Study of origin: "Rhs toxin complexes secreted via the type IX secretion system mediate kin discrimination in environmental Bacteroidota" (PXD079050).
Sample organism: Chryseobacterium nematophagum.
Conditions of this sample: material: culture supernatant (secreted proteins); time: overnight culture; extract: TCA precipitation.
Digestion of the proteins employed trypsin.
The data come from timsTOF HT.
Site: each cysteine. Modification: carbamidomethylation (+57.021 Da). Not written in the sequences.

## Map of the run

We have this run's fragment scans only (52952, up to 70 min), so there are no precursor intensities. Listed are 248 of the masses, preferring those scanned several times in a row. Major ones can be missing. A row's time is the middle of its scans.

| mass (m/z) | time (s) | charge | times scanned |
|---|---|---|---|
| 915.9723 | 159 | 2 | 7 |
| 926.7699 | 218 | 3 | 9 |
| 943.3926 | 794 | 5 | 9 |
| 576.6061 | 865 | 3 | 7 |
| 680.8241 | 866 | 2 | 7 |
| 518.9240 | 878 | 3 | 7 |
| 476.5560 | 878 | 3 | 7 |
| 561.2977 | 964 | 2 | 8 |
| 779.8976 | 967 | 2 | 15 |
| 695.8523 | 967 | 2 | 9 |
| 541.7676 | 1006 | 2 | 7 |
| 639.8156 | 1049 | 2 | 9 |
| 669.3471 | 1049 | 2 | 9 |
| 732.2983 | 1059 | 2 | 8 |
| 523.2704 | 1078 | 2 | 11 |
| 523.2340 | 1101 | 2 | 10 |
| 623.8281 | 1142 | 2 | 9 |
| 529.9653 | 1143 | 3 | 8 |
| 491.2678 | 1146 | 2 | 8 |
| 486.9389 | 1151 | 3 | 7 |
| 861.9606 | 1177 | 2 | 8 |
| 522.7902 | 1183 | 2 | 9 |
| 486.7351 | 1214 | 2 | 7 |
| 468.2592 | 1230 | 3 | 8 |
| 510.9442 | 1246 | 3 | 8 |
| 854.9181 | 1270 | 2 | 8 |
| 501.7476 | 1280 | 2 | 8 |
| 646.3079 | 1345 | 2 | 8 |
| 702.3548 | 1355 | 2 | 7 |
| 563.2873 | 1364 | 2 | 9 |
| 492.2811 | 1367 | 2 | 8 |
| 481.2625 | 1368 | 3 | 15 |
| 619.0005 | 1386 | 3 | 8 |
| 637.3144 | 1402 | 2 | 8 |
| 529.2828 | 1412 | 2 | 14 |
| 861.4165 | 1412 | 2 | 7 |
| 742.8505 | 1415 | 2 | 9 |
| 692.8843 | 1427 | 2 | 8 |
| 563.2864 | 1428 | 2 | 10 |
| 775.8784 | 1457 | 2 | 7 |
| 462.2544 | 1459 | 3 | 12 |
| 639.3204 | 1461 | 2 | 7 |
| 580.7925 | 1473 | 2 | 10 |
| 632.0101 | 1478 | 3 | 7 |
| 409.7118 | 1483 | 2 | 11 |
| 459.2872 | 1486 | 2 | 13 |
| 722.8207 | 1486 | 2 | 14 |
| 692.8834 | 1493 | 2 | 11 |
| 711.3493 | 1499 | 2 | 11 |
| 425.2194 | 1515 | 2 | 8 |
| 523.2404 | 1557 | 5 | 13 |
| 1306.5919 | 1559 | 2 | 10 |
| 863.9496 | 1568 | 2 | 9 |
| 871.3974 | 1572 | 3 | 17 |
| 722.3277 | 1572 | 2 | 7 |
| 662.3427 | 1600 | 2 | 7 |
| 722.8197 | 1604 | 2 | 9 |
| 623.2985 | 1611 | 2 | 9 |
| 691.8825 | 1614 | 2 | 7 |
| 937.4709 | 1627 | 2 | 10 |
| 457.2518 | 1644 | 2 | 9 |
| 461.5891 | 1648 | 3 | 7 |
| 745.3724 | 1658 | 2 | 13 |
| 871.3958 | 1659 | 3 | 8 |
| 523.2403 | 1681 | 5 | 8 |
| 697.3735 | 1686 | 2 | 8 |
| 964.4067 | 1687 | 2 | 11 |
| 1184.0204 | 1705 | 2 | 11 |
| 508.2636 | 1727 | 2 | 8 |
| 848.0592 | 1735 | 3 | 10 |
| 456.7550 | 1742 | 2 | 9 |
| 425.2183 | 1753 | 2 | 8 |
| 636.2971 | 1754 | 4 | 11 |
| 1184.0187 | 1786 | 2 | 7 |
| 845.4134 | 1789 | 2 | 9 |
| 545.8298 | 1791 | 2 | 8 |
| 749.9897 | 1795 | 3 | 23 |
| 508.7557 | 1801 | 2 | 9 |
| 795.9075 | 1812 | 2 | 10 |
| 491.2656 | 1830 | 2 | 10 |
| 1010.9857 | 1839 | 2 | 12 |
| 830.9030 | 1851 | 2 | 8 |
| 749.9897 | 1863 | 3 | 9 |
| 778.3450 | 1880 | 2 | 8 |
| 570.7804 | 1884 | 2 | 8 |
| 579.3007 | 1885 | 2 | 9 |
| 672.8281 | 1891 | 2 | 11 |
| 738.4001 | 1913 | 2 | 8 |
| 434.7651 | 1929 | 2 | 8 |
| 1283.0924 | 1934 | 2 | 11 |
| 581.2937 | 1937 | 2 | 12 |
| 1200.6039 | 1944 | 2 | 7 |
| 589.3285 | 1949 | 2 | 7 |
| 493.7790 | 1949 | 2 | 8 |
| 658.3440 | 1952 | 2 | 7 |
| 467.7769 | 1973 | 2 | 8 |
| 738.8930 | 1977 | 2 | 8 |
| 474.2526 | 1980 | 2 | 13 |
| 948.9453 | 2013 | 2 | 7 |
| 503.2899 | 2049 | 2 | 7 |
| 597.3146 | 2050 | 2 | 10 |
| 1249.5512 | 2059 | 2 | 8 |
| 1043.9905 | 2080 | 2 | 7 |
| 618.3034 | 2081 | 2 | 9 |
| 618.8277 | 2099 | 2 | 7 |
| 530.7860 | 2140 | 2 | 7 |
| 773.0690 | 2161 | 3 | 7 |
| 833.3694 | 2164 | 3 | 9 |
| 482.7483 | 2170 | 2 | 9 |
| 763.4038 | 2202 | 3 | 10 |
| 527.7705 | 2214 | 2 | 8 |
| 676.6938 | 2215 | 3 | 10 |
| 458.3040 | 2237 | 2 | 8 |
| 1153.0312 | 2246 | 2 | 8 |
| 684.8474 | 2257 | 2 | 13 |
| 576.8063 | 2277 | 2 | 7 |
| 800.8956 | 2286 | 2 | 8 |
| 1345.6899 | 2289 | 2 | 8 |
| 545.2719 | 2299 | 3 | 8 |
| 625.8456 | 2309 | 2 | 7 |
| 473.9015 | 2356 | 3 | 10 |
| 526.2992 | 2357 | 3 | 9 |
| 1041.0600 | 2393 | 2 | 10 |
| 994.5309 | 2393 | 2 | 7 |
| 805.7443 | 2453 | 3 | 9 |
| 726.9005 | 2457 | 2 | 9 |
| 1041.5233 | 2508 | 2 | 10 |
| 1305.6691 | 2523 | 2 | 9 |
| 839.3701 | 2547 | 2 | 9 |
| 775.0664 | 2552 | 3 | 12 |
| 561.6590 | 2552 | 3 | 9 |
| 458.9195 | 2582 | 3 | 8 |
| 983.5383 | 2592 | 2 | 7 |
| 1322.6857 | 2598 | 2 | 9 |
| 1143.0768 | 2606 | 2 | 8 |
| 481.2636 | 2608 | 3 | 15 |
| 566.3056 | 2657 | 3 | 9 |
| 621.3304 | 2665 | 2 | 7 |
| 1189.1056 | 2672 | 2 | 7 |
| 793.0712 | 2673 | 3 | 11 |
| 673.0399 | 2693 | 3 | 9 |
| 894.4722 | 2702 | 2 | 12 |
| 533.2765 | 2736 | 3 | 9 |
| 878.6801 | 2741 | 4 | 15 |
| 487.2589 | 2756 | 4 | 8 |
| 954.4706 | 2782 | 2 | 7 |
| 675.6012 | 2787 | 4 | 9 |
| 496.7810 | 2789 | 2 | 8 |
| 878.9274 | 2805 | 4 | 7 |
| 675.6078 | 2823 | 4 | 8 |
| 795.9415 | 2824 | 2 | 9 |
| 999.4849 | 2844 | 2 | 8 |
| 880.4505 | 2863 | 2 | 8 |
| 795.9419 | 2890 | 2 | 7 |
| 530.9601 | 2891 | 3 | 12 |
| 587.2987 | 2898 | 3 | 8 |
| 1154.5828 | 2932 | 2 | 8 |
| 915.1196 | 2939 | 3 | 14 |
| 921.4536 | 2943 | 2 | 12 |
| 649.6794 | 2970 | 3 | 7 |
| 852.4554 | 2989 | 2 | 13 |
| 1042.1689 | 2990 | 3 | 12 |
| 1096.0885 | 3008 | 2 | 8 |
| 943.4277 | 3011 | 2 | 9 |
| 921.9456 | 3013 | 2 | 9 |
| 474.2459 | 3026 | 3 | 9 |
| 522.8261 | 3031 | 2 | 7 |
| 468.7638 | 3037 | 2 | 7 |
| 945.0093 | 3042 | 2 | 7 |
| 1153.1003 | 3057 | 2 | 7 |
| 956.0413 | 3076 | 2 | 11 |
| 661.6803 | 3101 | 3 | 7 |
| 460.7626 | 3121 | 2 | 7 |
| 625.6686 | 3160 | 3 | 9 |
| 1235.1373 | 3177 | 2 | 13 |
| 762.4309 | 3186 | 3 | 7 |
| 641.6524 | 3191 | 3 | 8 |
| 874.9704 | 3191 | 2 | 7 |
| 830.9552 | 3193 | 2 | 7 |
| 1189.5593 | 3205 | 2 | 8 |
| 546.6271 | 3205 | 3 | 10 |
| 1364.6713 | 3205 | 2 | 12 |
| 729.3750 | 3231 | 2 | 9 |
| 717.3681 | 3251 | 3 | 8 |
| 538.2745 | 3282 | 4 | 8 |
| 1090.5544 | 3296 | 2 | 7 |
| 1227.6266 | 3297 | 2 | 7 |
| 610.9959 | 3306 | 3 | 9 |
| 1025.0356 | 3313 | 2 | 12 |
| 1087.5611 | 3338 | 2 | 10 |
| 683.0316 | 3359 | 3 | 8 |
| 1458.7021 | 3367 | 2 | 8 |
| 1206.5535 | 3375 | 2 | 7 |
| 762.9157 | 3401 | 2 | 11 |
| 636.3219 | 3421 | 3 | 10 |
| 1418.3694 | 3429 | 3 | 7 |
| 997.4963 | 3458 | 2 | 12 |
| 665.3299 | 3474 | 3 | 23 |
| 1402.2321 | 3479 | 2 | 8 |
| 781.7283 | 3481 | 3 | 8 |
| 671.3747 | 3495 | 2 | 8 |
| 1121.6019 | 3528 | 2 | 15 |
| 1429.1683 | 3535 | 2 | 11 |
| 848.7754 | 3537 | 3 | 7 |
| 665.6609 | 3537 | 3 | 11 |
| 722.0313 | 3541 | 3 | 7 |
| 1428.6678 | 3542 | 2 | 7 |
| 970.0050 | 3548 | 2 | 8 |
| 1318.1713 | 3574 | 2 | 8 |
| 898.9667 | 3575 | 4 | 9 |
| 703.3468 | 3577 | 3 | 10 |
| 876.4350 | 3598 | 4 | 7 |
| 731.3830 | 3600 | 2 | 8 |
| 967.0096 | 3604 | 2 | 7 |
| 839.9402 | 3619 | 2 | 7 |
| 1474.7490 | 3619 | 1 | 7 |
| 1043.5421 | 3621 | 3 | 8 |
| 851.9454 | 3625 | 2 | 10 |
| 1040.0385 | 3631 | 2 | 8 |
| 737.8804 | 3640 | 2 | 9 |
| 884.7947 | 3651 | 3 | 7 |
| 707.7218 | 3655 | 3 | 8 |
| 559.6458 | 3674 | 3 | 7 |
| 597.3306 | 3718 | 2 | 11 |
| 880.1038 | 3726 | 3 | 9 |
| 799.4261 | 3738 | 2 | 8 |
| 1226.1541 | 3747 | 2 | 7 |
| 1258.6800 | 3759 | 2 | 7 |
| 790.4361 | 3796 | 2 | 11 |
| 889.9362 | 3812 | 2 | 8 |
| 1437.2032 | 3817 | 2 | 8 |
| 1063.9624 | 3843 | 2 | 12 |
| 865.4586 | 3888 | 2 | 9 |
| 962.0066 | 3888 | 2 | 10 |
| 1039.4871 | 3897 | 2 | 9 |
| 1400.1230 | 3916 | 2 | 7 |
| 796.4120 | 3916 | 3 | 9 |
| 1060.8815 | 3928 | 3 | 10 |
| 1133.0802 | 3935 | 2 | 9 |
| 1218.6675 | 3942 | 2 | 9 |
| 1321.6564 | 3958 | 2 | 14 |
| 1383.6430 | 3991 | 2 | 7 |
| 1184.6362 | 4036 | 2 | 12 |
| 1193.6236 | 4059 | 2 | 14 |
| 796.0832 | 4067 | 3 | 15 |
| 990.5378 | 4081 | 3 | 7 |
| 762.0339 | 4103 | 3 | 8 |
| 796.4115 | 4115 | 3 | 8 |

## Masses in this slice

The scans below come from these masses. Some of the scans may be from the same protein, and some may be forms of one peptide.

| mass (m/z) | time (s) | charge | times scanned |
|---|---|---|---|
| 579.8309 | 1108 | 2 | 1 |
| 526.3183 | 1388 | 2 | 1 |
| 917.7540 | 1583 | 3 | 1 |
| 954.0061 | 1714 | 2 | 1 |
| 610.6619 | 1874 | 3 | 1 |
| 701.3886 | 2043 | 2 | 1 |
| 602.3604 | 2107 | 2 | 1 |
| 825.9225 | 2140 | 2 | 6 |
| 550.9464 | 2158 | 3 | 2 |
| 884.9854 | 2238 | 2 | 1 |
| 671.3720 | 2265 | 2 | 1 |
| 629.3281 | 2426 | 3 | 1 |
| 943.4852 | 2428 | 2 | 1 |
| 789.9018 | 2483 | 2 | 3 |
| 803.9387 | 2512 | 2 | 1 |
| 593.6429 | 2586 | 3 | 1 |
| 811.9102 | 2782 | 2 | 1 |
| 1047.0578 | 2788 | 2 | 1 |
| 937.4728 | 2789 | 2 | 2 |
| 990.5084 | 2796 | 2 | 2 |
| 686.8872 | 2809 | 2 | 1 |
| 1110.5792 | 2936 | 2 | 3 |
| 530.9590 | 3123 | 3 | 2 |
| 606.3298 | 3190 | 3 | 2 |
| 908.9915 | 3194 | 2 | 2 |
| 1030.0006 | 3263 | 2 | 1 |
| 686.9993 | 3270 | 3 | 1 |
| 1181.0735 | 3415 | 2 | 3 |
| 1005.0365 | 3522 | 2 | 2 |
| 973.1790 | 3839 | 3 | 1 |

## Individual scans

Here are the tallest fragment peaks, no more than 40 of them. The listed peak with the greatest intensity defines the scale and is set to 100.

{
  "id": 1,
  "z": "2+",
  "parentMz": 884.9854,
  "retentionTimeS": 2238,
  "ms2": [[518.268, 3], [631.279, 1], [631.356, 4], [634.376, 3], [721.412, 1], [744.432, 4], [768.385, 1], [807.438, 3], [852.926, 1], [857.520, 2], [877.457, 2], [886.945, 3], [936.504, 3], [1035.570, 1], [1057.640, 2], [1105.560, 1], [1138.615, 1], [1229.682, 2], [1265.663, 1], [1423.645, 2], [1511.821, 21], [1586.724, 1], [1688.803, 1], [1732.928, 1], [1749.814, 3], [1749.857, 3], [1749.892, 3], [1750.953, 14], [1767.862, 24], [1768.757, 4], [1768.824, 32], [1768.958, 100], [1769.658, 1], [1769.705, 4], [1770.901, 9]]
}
Assignment: EKPANGDSIIILGGATGR
Posterior probability: 0.90
Not ruled out: nothing close
Ions assigned: 1768.958 is parent; 1511.821 is y16; 631.356 is y7; 744.432 is y8; 518.268 is y6; 857.520 is y9; 1057.640 is y11; 1229.682 is y13; 1138.615 is b11

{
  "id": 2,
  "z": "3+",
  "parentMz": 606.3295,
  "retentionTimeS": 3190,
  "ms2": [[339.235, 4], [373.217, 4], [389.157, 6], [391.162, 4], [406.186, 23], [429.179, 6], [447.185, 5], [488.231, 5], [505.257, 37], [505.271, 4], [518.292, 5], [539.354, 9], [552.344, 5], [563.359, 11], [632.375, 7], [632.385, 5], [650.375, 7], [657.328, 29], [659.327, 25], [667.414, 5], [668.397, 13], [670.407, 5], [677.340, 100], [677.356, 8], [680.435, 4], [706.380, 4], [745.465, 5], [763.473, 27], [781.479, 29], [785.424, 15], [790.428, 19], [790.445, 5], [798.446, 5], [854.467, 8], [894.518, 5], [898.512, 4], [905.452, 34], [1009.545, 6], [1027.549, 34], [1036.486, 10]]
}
Assignment: ELKPISLMDLATVCAR
Posterior probability: 0.90
Not ruled out: nothing close
Ions assigned: 677.340 is y6; 505.257 is y4; 905.452 is y8; 1027.549 is b9; 657.328 is PISLMD internal; 781.479 is b7; 763.473 is b7-18; 659.327 is y6-18; 406.186 is y3; 790.428 is y7; 668.397 is b6; 563.359 is b5-18; 1036.486 is y9; 389.157 is y3-17; 1009.545 is b9-18; 488.231 is y4-17; 894.518 is b8-18; 505.271 is b9-18^2

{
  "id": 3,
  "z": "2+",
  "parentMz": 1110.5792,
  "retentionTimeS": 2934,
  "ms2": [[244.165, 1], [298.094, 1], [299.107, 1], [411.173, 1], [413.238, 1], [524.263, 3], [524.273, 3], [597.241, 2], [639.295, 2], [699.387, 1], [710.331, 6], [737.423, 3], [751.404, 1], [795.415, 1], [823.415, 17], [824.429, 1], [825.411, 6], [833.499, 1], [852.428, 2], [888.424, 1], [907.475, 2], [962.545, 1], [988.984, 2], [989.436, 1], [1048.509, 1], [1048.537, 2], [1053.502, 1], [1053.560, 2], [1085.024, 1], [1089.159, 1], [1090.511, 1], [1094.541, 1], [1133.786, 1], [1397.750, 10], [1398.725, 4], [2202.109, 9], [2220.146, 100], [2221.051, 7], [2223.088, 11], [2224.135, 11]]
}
Assignment: CHIIDALPQPGGQLAELYPK
Posterior probability: 0.90
Not ruled out: nothing close
Ions assigned: 2220.146 is parent; 823.415 is b7; 1397.750 is y13; 710.331 is b6; 524.263 is b4; 639.295 is b5; 988.984 is b18^2; 1048.537 is b9; 907.475 is b17^2; 244.165 is y2; 413.238 is IIDA internal; 298.094 is b2; 411.173 is b3; 699.387 is y13^2

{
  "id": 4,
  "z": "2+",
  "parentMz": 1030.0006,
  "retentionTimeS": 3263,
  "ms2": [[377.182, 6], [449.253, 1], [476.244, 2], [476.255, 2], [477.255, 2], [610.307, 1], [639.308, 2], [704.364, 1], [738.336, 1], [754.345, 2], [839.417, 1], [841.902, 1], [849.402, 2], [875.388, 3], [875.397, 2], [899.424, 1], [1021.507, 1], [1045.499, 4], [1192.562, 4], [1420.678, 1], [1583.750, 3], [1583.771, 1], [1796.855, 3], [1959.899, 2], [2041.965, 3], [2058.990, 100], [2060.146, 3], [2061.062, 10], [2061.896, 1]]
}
Assignment: VYNVYDIFGLHEGEFEK
Posterior probability: 0.99
Not ruled out: nothing close
Ions assigned: 2058.990 is parent; 377.182 is b3; 1192.562 is y10; 1045.499 is y9; 1796.855 is y15; 875.388 is y7; 1583.750 is y13; 754.345 is b6; 639.308 is b5; 1959.899 is y16; 849.402 is b7-18; 476.255 is b4; 841.902 is y14^2; 1420.678 is y12; 738.336 is y6

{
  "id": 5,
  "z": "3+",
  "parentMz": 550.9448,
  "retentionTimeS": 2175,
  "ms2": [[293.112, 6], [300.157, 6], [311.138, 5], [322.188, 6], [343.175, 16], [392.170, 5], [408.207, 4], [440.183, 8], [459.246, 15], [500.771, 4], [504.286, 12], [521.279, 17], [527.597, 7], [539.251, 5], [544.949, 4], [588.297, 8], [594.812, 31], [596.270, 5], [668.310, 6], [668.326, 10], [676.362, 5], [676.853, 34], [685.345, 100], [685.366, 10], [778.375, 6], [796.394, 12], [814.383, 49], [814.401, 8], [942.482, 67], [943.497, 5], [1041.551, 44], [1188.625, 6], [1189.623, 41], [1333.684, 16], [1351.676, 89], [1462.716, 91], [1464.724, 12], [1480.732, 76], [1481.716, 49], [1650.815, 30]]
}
Assignment: GLEYFVKEPEHFR
Posterior probability: 0.99
Not ruled out: nothing close
Ions assigned: 685.345 is y5; 1462.716 is y11-18; 1351.676 is y10; 1480.732 is y11; 942.482 is y7; 814.383 is y6; 1041.551 is y8; 594.812 is y9^2; 521.279 is y8^2; 1333.684 is y10-18; 343.175 is y5^2; 459.246 is y3; 504.286 is FVKE internal; 588.297 is y4; 440.183 is EYF internal; 668.310 is y5-17; 322.188 is y2; 293.112 is EY internal; 1188.625 is y9; 300.157 is b3; 311.138 is YF internal; 539.251 is EYFV internal; 544.949 is parent-18^3

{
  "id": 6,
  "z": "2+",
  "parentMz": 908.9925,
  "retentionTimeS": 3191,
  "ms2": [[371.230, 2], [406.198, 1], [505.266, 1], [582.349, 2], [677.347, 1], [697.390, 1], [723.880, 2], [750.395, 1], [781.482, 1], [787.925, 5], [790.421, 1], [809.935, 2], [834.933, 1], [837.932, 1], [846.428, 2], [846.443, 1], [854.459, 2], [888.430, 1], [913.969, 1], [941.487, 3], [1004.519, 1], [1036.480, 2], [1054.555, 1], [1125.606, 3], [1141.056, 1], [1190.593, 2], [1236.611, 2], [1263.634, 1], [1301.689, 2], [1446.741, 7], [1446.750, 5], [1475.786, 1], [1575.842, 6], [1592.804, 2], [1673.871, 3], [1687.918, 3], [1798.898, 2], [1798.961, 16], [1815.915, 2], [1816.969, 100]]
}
The same neutral mass as scan 2, in a different charge state and at about the same time. The peaks in common include that scan's b7, y6, y7 and y9.
Assignment: ELKPISLMDLATVCAR
Posterior probability: 0.90
Not ruled out: nothing close
Ions assigned: 1816.969 is parent; 1446.741 is y13; 787.925 is y14^2; 1687.918 is y15; 371.230 is b3; 1236.611 is y11; 723.880 is y13^2; 1036.480 is y9; 790.421 is y7; 781.482 is b7; 677.347 is y6; 697.390 is b13-18^2; 505.266 is b9-18^2; 888.430 is y8-17

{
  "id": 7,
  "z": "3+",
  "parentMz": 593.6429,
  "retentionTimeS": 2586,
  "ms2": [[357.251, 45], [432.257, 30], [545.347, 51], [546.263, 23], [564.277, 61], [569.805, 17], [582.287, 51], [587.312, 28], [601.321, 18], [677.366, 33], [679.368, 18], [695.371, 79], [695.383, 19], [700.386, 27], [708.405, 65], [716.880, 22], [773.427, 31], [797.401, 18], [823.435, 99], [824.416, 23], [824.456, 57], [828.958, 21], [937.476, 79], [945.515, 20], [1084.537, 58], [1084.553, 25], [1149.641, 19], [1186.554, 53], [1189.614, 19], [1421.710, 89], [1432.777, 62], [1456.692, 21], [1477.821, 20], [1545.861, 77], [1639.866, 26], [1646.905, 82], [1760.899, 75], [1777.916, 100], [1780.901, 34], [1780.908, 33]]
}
Assignment: HTLETIFNDYIEKR
Posterior probability: 0.99
Not ruled out: nothing close
Ions assigned: 823.435 is y6; 937.476 is y7; 695.371 is b6; 708.405 is y5; 564.277 is b5-18; 1084.537 is y8; 582.287 is b5; 545.347 is y4; 677.366 is b6-18; 432.257 is y3; 824.416 is b7-18
Probably co-isolated: MTLDKVFDKVEDPIK, 3+, precursor 593.32. Ions: 357.251 is y3; 601.321 is y5; 700.386 is y6; 1432.777 is y12; 1545.861 is y13; 1646.905 is y14

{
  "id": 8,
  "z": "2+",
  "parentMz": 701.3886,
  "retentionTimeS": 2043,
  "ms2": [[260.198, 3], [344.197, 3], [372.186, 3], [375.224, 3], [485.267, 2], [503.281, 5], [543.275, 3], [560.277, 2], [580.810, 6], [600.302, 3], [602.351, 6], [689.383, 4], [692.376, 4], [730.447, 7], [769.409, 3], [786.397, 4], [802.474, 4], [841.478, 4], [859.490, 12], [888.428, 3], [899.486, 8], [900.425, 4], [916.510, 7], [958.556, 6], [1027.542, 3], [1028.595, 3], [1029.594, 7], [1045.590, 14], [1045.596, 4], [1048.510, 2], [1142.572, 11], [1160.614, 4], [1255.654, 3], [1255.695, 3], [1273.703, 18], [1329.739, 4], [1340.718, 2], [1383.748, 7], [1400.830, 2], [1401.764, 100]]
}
Assignment: GALDSVEKVQDLK
Posterior probability: 0.99
Not ruled out: nothing close
Ions assigned: 1401.764 is parent; 1273.703 is y11; 1045.590 is y9; 859.490 is y7; 1142.572 is b11; 899.486 is b9; 730.447 is y6; 602.351 is y5; 580.810 is y10^2; 958.556 is y8; 503.281 is y4; 1160.614 is y10; 841.478 is y7-18; 692.376 is parent-18^2; 1255.695 is y11-18; 1255.654 is b12; 543.275 is b6; 375.224 is y3; 1027.542 is b10; 260.198 is y2; 485.267 is y4-18

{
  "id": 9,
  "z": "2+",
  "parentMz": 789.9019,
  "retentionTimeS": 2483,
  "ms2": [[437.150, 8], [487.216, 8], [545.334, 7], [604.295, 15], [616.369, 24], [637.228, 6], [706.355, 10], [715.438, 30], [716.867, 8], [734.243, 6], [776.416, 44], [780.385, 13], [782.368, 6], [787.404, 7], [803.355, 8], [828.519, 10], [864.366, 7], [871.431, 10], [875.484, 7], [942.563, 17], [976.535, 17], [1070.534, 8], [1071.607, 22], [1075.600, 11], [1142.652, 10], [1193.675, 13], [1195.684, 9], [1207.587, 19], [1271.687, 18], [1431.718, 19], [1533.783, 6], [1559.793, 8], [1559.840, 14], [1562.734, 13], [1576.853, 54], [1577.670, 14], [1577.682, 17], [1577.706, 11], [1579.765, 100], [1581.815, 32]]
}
Assignment: FCEAENIVAVEVAK
Posterior probability: 0.99
Not ruled out: nothing close
Ions assigned: 715.438 is y7; 616.369 is y6; 1071.607 is y10; 1431.718 is y13; 1271.687 is y12; 942.563 is y9; 1142.652 is y11; 828.519 is y8; 437.150 is b3; 545.334 is y5; 864.366 is b7; 637.228 is b5; 734.243 is b6-17

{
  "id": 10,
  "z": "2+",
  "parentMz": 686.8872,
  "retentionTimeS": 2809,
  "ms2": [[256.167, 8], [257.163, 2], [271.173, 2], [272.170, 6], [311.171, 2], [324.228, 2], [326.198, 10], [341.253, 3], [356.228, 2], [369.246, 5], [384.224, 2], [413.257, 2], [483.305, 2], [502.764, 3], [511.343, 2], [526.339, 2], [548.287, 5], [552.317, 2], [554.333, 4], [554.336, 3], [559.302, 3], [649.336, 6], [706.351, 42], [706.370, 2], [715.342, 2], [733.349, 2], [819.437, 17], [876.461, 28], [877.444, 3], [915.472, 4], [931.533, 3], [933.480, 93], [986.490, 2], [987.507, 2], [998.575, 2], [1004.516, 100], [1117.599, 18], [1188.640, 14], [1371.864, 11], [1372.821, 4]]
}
Assignment: AIAIAGGLGTFEPR
Posterior probability: 0.99
Not ruled out: nothing close
Ions assigned: 1004.516 is y10; 933.480 is y9; 706.351 is y6; 876.461 is y8; 1117.599 is y11; 819.437 is y7; 1188.640 is y12; 256.167 is b3; 272.170 is y2; 649.336 is y5; 548.287 is y4; 369.246 is b4; 915.472 is y9-18; 554.333 is b7; 341.253 is a4; 502.764 is y10^2; 559.302 is y11^2; 526.339 is a7; 986.490 is y10-18; 987.507 is y10-17

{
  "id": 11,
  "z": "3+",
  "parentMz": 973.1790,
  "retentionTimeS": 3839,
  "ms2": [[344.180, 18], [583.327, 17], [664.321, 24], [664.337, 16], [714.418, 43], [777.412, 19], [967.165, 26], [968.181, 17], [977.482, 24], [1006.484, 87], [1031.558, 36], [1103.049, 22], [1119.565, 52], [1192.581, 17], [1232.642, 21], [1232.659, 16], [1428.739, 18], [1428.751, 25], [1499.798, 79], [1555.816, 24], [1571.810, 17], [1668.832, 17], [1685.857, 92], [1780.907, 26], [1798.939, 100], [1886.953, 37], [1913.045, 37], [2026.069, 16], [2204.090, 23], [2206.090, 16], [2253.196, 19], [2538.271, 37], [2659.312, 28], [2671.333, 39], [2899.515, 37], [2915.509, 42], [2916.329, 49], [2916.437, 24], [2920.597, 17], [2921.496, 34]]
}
Assignment: KPIFDIPGYPSVNAGELIDNLM(+15.99)EQIK
Posterior probability: 0.90
Not ruled out: nothing close
Ions assigned: 1798.939 is b17; 1685.857 is b16; 1006.484 is y8; 1499.798 is b14; 1119.565 is y9; 714.418 is b6; 1886.953 is y17; 1031.558 is b9; 967.165 is parent-18^3; 1780.907 is b17-18; 1428.751 is b13; 2204.090 is y20; 777.412 is y6; 1192.581 is b22-17^2; 583.327 is b5-18; 1668.832 is b16-17; 664.337 is y5; 1232.659 is y10

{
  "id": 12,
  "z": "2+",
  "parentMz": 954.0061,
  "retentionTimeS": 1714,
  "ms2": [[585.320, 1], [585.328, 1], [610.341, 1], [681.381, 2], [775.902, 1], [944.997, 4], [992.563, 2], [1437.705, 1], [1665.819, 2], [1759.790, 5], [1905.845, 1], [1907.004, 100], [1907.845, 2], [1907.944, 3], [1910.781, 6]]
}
Assignment: IKDLDENSPTLAHNAIR
Posterior probability: 0.90
Not ruled out: nothing close
Ions assigned: 1907.004 is parent; 944.997 is parent-18^2; 992.563 is y9; 1665.819 is y15; 681.381 is y6; 610.341 is y5; 1437.705 is y13; 585.328 is b5; 775.902 is y14^2

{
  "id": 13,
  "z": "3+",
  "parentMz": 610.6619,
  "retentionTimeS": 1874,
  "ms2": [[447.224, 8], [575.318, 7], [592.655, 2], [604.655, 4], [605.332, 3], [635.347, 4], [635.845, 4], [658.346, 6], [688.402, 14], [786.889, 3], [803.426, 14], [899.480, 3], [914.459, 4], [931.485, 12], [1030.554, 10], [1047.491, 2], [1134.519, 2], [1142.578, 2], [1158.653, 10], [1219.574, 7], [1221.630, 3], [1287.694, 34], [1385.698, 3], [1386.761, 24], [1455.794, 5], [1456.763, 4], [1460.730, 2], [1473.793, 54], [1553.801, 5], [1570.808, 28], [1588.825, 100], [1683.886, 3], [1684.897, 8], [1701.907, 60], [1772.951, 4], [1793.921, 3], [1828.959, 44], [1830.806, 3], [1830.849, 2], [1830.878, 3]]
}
Against scan 8, this peptide measures about 428.20 Da heavier. The peaks in common include that scan's b9 and b11. Shifted by that mass: that scan's b12 to 1683.886 (b16 here), y2 to 688.402 (y6 here), y3 to 803.426 (y7 here), y4 to 931.485 (y8 here), y5 to 1030.554 (y9 here).
Assignment: GALDSVEKVQDLKNEGK
Posterior probability: 0.99
Not ruled out: nothing close
Ions assigned: 1588.825 is y14; 1701.907 is y15; 1473.793 is y13; 1287.694 is y11; 1570.808 is y14-18; 1386.761 is y12; 803.426 is y7; 688.402 is y6; 931.485 is y8; 1030.554 is y9; 1158.653 is y10; 447.224 is y4; 1684.897 is y15-17; 575.318 is y5; 1455.794 is y13-18; 914.459 is y8-17; 635.845 is y11-17^2; 635.347 is y11-18^2; 604.655 is parent-18^3; 1772.951 is y16; 1456.763 is y13-17; 899.480 is b9; 1683.886 is b16; 1142.578 is b11

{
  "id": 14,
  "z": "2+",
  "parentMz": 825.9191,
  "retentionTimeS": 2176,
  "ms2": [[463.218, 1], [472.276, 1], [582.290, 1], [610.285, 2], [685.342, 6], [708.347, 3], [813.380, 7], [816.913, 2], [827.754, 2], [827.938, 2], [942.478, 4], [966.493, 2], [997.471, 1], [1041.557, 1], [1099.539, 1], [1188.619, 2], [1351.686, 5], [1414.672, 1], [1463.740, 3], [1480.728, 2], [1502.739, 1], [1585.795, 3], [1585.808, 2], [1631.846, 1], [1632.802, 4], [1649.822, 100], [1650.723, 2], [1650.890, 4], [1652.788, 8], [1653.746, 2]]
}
Same neutral mass as scan 5, at another charge and at about the same time. Shared peaks include that scan's y5, y7, y8, y9, y10 and y11.
Assignment: GLEYFVKEPEHFR
Posterior probability: 0.99
Not ruled out: nothing close
Ions assigned: 685.342 is y5; 1351.686 is y10; 942.478 is y7; 1480.728 is y11; 966.493 is b8; 816.913 is parent-18^2; 610.285 is b5; 1188.619 is y9; 582.290 is a5; 1041.557 is y8; 463.218 is b4

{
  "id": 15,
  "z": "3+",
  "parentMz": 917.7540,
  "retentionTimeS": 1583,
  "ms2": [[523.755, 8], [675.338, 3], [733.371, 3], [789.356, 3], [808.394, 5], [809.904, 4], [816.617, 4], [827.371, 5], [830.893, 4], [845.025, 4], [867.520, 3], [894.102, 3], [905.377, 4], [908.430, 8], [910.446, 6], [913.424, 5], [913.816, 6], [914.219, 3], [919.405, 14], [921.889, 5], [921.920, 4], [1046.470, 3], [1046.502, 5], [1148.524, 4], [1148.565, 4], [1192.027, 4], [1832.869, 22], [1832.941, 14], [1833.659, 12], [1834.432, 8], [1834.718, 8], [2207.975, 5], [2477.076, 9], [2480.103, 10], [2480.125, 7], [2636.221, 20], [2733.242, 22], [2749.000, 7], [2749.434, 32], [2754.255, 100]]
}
Assignment: DGVGGASGSSKEQDETSIHTMSSEVQK
Posterior probability: 0.90
Not ruled out: nothing close
Ions assigned: 2636.221 is y26; 2477.076 is b25; 523.755 is y9^2; 2480.125 is y24; 808.394 is y7; 1046.502 is y9; 2207.975 is y20; 921.920 is b19^2

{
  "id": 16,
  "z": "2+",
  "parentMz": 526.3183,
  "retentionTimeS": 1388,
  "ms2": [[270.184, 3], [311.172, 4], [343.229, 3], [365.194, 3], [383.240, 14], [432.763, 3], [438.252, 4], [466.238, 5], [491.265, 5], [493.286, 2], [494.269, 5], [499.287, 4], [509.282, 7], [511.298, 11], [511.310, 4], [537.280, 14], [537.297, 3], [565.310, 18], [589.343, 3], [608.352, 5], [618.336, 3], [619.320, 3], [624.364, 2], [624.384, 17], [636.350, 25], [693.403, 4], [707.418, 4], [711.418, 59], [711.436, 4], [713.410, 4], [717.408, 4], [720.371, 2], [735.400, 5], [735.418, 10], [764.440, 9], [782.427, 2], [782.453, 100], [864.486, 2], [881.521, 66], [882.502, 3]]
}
Assignment: AVVASIQHVK
Posterior probability: 0.99
Not ruled out: nothing close
Ions assigned: 782.453 is y7; 881.521 is y8; 711.418 is y6; 624.384 is y5; 383.240 is y3; 511.298 is y4; 764.440 is y7-18; 494.269 is y4-17; 466.238 is SIQH internal; 693.403 is y6-18; 270.184 is b3; 365.194 is QHV internal; 493.286 is y4-18; 864.486 is y8-17

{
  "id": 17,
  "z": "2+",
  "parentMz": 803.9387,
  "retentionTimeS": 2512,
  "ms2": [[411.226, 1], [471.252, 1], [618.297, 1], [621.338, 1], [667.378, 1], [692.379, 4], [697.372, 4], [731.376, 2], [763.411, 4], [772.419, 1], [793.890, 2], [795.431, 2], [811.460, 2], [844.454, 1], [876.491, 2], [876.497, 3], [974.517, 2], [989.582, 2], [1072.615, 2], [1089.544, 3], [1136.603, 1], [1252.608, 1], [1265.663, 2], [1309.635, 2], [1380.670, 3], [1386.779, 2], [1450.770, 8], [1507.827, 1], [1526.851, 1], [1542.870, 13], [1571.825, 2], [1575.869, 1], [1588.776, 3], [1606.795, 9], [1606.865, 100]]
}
Assignment: GVGKEM(+15.99)LIAAVEFAR
Posterior probability: 0.99
Not ruled out: nothing close
Ions assigned: 1606.865 is parent; 1450.770 is y13; 692.379 is y6; 697.372 is y12^2; 763.411 is y7; 1265.663 is y11; 731.376 is b7; 876.491 is y8; 989.582 is y9; 795.431 is parent-17^2; 1072.615 is y10-64; 1386.779 is y13-64; 621.338 is y5; 1136.603 is y10; 471.252 is b5; 844.454 is b8; 618.297 is b6; 667.378 is b7-64
Probably co-isolated: INAGYDYLSTVYTK, 2+, precursor 804.41. Ions: 411.226 is y3; 811.460 is y7; 974.517 is y8; 1089.544 is y9; 1252.608 is y10; 1309.635 is y11; 1380.670 is y12

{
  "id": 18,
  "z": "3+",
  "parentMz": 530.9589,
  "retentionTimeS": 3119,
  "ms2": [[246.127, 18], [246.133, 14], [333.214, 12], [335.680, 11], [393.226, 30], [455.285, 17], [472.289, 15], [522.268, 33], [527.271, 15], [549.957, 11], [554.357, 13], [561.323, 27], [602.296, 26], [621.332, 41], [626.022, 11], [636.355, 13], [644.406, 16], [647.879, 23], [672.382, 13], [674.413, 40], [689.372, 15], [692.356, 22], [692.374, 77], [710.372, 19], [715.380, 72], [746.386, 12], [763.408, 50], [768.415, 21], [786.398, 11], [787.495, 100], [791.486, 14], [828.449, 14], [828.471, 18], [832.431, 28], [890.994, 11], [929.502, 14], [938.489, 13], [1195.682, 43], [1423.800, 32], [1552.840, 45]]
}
Compared with scan 17, the neutral mass is about 16.01 Da lighter. Recurring here: scan 17's y5, y6 and y7. Shifted by that mass, divided by the ion's charge: scan 17's b6 to 602.296, b7 to 715.380, y12^2 to 689.372.
Assignment: GVGKEMLIAAVEFAR
Posterior probability: 0.99
Not ruled out: nothing close
Ions assigned: 692.374 is y6; 715.380 is b7; 763.408 is y7; 621.332 is y5; 522.268 is y4; 393.226 is y3; 602.296 is b6; 828.471 is b8; 689.372 is y12^2; 746.386 is y7-17
Probably co-isolated: IPIIQEEVEKFFGKKPSK, 4+, precursor 530.05. Ions: 644.406 is y6; 1195.682 is y10; 1423.800 is y12; 1552.840 is y13

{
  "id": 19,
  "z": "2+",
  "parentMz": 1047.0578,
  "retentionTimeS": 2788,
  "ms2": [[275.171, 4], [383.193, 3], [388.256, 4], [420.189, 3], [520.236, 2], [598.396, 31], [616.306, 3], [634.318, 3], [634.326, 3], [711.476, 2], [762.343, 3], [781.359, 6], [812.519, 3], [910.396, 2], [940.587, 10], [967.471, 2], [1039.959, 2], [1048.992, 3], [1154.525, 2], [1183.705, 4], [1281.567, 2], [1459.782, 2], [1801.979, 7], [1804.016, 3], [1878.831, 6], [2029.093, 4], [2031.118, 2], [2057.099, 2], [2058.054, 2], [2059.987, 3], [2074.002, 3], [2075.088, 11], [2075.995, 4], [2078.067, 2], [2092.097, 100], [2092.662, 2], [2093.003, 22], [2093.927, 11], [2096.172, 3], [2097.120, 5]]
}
Assignment: YQQTLM(+15.99)EGSVQTLPIIGAK
Posterior probability: 0.99
Not ruled out: nothing close
Ions assigned: 598.396 is y6; 940.587 is y9; 1801.979 is y17; 781.359 is b6; 1183.705 is y12; 388.256 is y4; 275.171 is y3; 634.318 is b5; 616.306 is b5-18; 420.189 is b3; 812.519 is y8; 711.476 is y7; 910.396 is b7; 1281.567 is b11; 1459.782 is y14

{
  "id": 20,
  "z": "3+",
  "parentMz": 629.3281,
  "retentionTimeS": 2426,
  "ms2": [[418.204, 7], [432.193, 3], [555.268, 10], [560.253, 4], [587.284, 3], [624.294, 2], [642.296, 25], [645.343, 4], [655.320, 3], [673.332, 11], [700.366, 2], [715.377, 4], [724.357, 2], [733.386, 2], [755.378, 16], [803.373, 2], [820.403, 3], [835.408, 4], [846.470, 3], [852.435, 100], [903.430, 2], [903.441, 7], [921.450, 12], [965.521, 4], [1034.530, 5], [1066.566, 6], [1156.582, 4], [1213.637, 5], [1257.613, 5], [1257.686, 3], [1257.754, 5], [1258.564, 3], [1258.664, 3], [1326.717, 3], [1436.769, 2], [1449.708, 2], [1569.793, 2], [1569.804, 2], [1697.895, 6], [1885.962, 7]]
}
Assignment: GMKDQIFTIPLSHGEGR
Posterior probability: 0.99
Not ruled out: nothing close
Ions assigned: 852.435 is y8; 642.296 is y6; 755.378 is y7; 921.450 is b8; 673.332 is b6; 555.268 is y5; 903.441 is b8-18; 418.204 is y4; 1885.962 is parent; 1697.895 is y15; 1066.566 is y10; 1034.530 is b9; 1213.637 is y11; 560.253 is b5; 645.343 is a6; 835.408 is y8-17; 965.521 is y9; 432.193 is b4; 820.403 is b7; 1326.717 is y12; 655.320 is b6-18; 1436.769 is y13-18; 803.373 is b7-17; 624.294 is y6-18; 1569.804 is y14

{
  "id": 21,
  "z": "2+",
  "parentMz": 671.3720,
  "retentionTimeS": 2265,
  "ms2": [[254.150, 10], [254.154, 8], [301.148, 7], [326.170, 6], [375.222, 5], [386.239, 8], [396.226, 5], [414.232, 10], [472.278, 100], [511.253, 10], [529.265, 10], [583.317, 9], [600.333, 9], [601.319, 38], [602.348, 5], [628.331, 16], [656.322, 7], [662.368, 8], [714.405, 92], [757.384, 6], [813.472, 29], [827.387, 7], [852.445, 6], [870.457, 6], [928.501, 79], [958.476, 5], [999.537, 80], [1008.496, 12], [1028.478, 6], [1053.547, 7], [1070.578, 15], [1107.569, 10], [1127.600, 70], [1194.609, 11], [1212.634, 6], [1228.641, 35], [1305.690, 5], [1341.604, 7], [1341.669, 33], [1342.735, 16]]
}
Assignment: LTGAADVLEPVEK
Posterior probability: 0.99
Not ruled out: nothing close
Ions assigned: 472.278 is y4; 714.405 is y6; 999.537 is y9; 928.501 is y8; 1127.600 is y11; 601.319 is y5; 1228.641 is y12; 813.472 is y7; 628.331 is b7; 1070.578 is y10; 254.150 is b3-18; 529.265 is b6; 414.232 is b5; 511.253 is b6-18; 600.333 is a7; 583.317 is y5-18; 662.368 is parent-18^2; 386.239 is a5; 301.148 is TGAA internal; 1053.547 is y10-17; 326.170 is EPV internal; 852.445 is b9-18; 870.457 is b9; 396.226 is b5-18; 375.222 is y3

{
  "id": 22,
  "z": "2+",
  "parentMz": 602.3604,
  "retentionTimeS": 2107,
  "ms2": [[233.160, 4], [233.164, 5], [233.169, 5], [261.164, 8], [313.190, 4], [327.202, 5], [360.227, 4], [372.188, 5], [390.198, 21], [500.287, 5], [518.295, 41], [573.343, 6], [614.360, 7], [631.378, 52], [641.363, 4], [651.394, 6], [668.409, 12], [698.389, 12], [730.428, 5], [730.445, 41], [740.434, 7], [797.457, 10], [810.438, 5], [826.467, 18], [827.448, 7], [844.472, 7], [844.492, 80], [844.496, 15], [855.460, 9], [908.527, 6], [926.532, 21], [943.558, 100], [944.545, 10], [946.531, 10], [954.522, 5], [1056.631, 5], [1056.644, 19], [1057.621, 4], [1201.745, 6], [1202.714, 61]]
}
Assignment: FIVNVLKNEK
Posterior probability: 0.99
Not ruled out: nothing close
Ions assigned: 943.558 is y8; 844.492 is y7; 631.378 is y5; 730.445 is y6; 518.295 is y4; 390.198 is y3; 926.532 is y8-17; 1056.644 is y9; 826.467 is y7-18; 668.409 is b6-18; 261.164 is b2; 614.360 is y5-17; 573.343 is b5; 327.202 is IVN internal; 233.164 is a2; 500.287 is y4-18; 372.188 is y3-18; 360.227 is b3; 1057.621 is b9; 313.190 is VNV internal

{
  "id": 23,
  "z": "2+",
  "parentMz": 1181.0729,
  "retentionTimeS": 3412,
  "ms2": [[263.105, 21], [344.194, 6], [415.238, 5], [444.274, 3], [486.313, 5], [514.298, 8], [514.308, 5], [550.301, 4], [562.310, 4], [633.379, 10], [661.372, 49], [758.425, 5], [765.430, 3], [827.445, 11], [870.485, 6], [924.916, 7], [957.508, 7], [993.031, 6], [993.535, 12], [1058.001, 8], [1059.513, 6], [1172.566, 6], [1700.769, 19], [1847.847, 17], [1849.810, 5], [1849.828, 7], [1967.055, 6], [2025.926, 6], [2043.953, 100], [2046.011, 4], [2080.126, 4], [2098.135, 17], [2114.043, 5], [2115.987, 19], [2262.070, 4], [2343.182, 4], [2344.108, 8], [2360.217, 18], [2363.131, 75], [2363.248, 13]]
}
Assignment: VFAPVFPGTNCEYDTLNAFAK
Posterior probability: 0.90
Not ruled out: nothing close
Ions assigned: 2043.953 is y18; 661.372 is b6; 1700.769 is y15; 1847.847 is y16; 633.379 is a6; 1058.001 is y19^2; 514.298 is b5; 1172.566 is parent-17^2; 2025.926 is y18-18; 486.313 is a5; 415.238 is b4; 758.425 is b7; 550.301 is y5; 2262.070 is y20

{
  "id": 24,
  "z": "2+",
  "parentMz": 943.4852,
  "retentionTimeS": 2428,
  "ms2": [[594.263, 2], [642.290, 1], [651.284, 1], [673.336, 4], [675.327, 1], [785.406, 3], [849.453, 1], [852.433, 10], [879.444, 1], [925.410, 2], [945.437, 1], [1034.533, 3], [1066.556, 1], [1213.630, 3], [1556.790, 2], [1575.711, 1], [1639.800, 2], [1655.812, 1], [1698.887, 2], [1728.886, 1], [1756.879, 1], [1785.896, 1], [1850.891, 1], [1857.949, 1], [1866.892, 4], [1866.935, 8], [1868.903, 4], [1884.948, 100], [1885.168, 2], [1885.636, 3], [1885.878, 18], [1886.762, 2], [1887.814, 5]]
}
Same neutral mass as scan 20, at another charge and at about the same time. The peaks in common include that scan's b6, b9, y6, y8, y10 and y11.
Assignment: GMKDQIFTIPLSHGEGR
Posterior probability: 0.90
Not ruled out: nothing close
Ions assigned: 852.433 is y8; 673.336 is b6; 1213.630 is y11; 1034.533 is b9; 785.406 is y14^2; 1066.556 is y10; 849.453 is y15^2; 642.290 is y6

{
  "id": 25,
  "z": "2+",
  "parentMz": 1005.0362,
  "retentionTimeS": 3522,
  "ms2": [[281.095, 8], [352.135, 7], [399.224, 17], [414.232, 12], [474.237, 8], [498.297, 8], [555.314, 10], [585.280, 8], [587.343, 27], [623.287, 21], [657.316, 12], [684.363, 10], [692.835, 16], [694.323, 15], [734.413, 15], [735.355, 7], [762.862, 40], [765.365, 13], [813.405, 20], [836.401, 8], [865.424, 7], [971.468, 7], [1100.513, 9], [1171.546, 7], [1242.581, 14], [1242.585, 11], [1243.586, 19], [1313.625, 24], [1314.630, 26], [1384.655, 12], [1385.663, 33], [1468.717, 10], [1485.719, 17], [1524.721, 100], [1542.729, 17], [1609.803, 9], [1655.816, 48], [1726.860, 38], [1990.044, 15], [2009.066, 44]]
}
Assignment: LLAANTSTFENLFPTIEK
Posterior probability: 0.60
Not ruled out: nothing close
Ions assigned: 2009.066 is parent; 587.343 is y5; 734.413 is y6

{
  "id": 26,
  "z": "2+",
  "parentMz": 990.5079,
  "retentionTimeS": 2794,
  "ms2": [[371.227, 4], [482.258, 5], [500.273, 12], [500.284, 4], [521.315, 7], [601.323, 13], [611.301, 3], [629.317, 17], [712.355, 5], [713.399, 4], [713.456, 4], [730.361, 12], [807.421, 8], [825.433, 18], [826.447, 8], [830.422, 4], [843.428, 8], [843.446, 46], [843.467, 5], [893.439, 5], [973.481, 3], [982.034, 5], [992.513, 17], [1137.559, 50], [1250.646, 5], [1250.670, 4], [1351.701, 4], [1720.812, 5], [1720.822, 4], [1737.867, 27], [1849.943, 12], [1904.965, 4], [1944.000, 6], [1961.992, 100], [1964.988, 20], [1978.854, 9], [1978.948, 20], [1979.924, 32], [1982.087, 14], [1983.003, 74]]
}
Assignment: EIKEETLPFNEENFLK
Posterior probability: 0.99
Not ruled out: nothing close
Ions assigned: 1137.559 is y9; 843.446 is b7; 1737.867 is y14; 825.433 is b7-18; 629.317 is b5; 601.323 is a5; 730.361 is b6; 500.273 is b4; 521.315 is y4; 893.439 is y7; 482.258 is b4-18; 1720.812 is b14; 712.355 is b6-18; 1250.646 is y10; 371.227 is b3; 1351.701 is y11; 611.301 is b5-18

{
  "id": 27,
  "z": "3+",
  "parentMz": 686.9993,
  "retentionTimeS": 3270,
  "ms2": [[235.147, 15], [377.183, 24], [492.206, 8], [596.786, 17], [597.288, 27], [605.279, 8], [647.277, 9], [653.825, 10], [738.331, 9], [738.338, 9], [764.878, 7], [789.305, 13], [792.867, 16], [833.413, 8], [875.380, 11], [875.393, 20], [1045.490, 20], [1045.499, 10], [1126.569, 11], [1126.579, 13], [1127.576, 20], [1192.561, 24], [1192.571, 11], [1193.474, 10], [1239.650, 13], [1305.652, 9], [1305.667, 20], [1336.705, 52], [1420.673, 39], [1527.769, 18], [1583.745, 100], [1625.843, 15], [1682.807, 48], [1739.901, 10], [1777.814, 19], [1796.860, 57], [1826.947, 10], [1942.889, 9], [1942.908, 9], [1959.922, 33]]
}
Same neutral mass as scan 4, at another charge and at about the same time. The peaks in common include that scan's y6, y7, y9, y10, y12, y13, y15 and y16.
Assignment: VYNVYDIFGLHEGEFEK
Posterior probability: 0.99
Not ruled out: nothing close
Ions assigned: 1583.745 is y13; 1796.860 is y15; 1682.807 is y14; 1420.673 is y12; 1959.922 is y16; 1192.561 is y10; 377.183 is b3; 875.393 is y7; 596.786 is y10^2; 235.147 is a2; 1045.499 is y9; 1942.889 is y16-17; 1305.652 is y11; 738.331 is y6

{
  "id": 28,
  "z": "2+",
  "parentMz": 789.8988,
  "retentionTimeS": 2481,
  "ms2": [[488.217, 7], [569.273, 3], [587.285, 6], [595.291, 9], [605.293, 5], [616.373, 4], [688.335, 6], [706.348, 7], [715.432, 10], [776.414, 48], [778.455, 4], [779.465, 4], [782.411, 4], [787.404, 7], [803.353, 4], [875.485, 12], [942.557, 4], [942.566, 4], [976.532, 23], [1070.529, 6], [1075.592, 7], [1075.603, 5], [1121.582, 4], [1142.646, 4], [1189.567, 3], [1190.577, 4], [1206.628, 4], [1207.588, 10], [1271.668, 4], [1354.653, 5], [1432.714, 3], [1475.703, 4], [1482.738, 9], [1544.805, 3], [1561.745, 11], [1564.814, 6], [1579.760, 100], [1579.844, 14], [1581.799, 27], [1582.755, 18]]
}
Same precursor as scan 9 and at about the same time. Recurring here: scan 9's y6, y7, y9, y11 and y12.
Assignment: FCEAENIVAVEVAK
Posterior probability: 0.90
Not ruled out: nothing close
Ions assigned: 715.432 is y7; 1142.646 is y11; 1271.668 is y12; 616.373 is y6; 942.557 is y9

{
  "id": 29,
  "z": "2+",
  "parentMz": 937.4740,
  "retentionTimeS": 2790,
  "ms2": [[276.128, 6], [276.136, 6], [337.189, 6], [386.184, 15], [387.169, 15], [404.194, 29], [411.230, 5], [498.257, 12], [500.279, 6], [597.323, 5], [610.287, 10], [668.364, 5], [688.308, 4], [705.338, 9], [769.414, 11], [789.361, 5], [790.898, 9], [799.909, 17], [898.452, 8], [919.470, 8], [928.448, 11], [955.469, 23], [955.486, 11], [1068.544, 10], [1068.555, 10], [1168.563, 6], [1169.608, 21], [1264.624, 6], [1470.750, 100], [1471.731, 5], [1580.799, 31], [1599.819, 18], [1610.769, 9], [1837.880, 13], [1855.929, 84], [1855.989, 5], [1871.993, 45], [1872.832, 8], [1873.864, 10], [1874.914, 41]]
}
Assignment: QFQPGFTLGETAVSYTK
Posterior probability: 0.99
Not ruled out: nothing close
Ions assigned: 1470.750 is y14; 1580.799 is y15-18; 404.194 is b3; 955.469 is y9; 1169.608 is y11; 799.909 is y15^2; 386.184 is b3-18; 387.169 is b3-17; 498.257 is y4; 769.414 is y7; 1068.555 is y10; 790.898 is y15-18^2; 705.338 is b6; 898.452 is y8; 919.470 is b8; 276.136 is b2; 668.364 is y6; 789.361 is b7-17; 597.323 is y5; 688.308 is b6-17

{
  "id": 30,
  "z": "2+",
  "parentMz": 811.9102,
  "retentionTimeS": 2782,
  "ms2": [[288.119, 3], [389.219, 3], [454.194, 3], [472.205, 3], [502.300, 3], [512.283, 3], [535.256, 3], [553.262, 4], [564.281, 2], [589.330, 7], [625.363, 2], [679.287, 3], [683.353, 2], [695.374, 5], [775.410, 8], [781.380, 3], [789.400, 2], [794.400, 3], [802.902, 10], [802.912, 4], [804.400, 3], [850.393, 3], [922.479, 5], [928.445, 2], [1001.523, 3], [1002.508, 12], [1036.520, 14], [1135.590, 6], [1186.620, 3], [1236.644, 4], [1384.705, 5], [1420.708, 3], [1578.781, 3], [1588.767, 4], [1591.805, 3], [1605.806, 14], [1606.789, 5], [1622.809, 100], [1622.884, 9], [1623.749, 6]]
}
Compared with scan 7, the neutral mass is about 156.10 Da lighter. Recurring here: scan 7's b6. Moved by the same mass: that scan's y7 to 781.380 (y6 here), y8 to 928.445 (y7 here).
Assignment: HTLETIFNDYIEK
Posterior probability: 0.90
Not ruled out: nothing close
Ions assigned: 1622.809 is parent; 802.902 is parent-18^2; 1384.705 is y11; 695.374 is b6; 781.380 is y6; 928.445 is y7; 564.281 is b5-18
Probably co-isolated: DATTTVNFWSINQK, 2+, precursor 812.91. Ions: 288.119 is b3; 502.300 is y4; 589.330 is y5; 775.410 is y6; 850.393 is b8; 922.479 is y7; 1036.520 is y8; 1135.590 is y9; 1236.644 is y10

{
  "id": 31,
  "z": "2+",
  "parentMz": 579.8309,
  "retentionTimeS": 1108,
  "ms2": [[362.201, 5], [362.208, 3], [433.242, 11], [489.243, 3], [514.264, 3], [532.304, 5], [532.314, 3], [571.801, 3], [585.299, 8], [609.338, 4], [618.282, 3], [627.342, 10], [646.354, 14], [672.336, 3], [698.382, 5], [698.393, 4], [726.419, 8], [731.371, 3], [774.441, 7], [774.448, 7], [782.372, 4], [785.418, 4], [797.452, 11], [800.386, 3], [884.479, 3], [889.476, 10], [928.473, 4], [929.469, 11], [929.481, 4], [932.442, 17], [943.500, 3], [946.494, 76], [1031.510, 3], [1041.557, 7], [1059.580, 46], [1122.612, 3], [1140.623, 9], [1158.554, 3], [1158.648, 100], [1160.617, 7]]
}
Assignment: VLGDKNVASQK
Posterior probability: 0.99
Not ruled out: nothing close
Ions assigned: 1158.648 is parent; 946.494 is y9; 1059.580 is y10; 646.354 is y6; 797.452 is b8; 433.242 is y4; 929.469 is y9-17; 889.476 is y8; 627.342 is b6; 726.419 is b7; 1041.557 is y10-18; 774.448 is y7; 362.201 is y3; 609.338 is b6-18; 928.473 is y9-18; 532.314 is y5; 884.479 is b9

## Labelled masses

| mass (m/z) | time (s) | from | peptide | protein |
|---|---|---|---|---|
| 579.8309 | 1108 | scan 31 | VLGDKNVASQK | Phosphoribosylformylglycinamidine synthase (A0A3M7L7D6) |
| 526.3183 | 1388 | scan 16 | AVVASIQHVK | Phosphoribosylformylglycinamidine synthase (A0A3M7L7D6) |
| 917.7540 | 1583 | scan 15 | DGVGGASGSSKEQDETSIHTMSSEVQK | Phosphoribosylformylglycinamidine synthase (A0A3M7L7D6) |
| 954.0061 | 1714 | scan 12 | IKDLDENSPTLAHNAIR | Phosphoribosylformylglycinamidine synthase (A0A3M7L7D6) |
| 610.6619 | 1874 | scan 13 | GALDSVEKVQDLKNEGK | Ferredoxin--NADP reductase (A0A3M7LAA7) |
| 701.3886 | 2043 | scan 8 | GALDSVEKVQDLK | Ferredoxin--NADP reductase (A0A3M7LAA7) |
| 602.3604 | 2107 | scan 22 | FIVNVLKNEK | Phosphoribosylformylglycinamidine synthase (A0A3M7L7D6) |
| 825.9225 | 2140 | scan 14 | GLEYFVKEPEHFR | Ferredoxin--NADP reductase (A0A3M7LAA7) |
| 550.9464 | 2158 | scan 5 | GLEYFVKEPEHFR | Ferredoxin--NADP reductase (A0A3M7LAA7) |
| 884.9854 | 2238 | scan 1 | EKPANGDSIIILGGATGR | Phosphoribosylformylglycinamidine synthase (A0A3M7L7D6) |
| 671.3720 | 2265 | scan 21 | LTGAADVLEPVEK | Phosphoribosylformylglycinamidine synthase (A0A3M7L7D6) |
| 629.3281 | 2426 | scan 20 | GMKDQIFTIPLSHGEGR | Phosphoribosylformylglycinamidine synthase (A0A3M7L7D6) |
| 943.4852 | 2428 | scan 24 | GMKDQIFTIPLSHGEGR | Phosphoribosylformylglycinamidine synthase (A0A3M7L7D6) |
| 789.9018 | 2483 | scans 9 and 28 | FCEAENIVAVEVAK | Phosphoribosylformylglycinamidine synthase (A0A3M7L7D6) |
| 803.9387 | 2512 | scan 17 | GVGKEM(+15.99)LIAAVEFAR | N-acetyltransferase (A0A3M7LAT5) |
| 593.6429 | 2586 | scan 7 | HTLETIFNDYIEKR | Phosphoribosylformylglycinamidine synthase (A0A3M7L7D6) |
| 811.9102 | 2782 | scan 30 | HTLETIFNDYIEK | Phosphoribosylformylglycinamidine synthase (A0A3M7L7D6) |
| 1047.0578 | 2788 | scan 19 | YQQTLM(+15.99)EGSVQTLPIIGAK | Phosphoribosylformylglycinamidine synthase (A0A3M7L7D6) |
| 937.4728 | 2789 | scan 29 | QFQPGFTLGETAVSYTK | Ferredoxin--NADP reductase (A0A3M7LAA7) |
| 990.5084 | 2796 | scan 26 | EIKEETLPFNEENFLK | Phosphoribosylformylglycinamidine synthase (A0A3M7L7D6) |
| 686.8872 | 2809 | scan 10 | AIAIAGGLGTFEPR | Ferredoxin--NADP reductase (A0A3M7LAA7) |
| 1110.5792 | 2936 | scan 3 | CHIIDALPQPGGQLAELYPK | Ferredoxin--NADP reductase (A0A3M7LAA7) |
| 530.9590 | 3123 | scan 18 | GVGKEMLIAAVEFAR | N-acetyltransferase (A0A3M7LAT5) |
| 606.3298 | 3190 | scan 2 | ELKPISLMDLATVCAR | Phosphoribosylformylglycinamidine synthase (A0A3M7L7D6) |
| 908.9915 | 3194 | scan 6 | ELKPISLMDLATVCAR | Phosphoribosylformylglycinamidine synthase (A0A3M7L7D6) |
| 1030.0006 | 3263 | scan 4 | VYNVYDIFGLHEGEFEK | Phosphoribosylformylglycinamidine synthase (A0A3M7L7D6) |
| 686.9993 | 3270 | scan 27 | VYNVYDIFGLHEGEFEK | Phosphoribosylformylglycinamidine synthase (A0A3M7L7D6) |
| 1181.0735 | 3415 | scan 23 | VFAPVFPGTNCEYDTLNAFAK | Phosphoribosylformylglycinamidine synthase (A0A3M7L7D6) |
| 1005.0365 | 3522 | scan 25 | LLAANTSTFENLFPTIEK (uncertain) | Phosphoribosylformylglycinamidine synthase (A0A3M7L7D6), if the peptide is right |
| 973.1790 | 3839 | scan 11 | KPIFDIPGYPSVNAGELIDNLM(+15.99)EQIK | Ferredoxin--NADP reductase (A0A3M7LAA7) |

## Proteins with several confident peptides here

- Scans 1, 2, 4, 6, 7, 9, 12, 15, 16, 19, 20, 21, 22, 23, 24, 26, 27, 28, 30 and 31: 16 peptides of Phosphoribosylformylglycinamidine synthase (D1632_12975, A0A3M7L7D6). These scans cover residues 28-54, 238-251, 257-272, 352-364, 427-471, 558-571, 613-639, 662-680, 972-992, 1045-1054, 1090-1106 and 1127-1143 of its 1231 residues. Scan 25 may belong here too.
- Scans 3, 5, 8, 10, 11, 13, 14 and 29: 7 peptides of Ferredoxin--NADP reductase (D1632_15235, A0A3M7LAA7). These scans cover residues 29-91, 111-124, 138-150 and 188-204 of its 351 residues.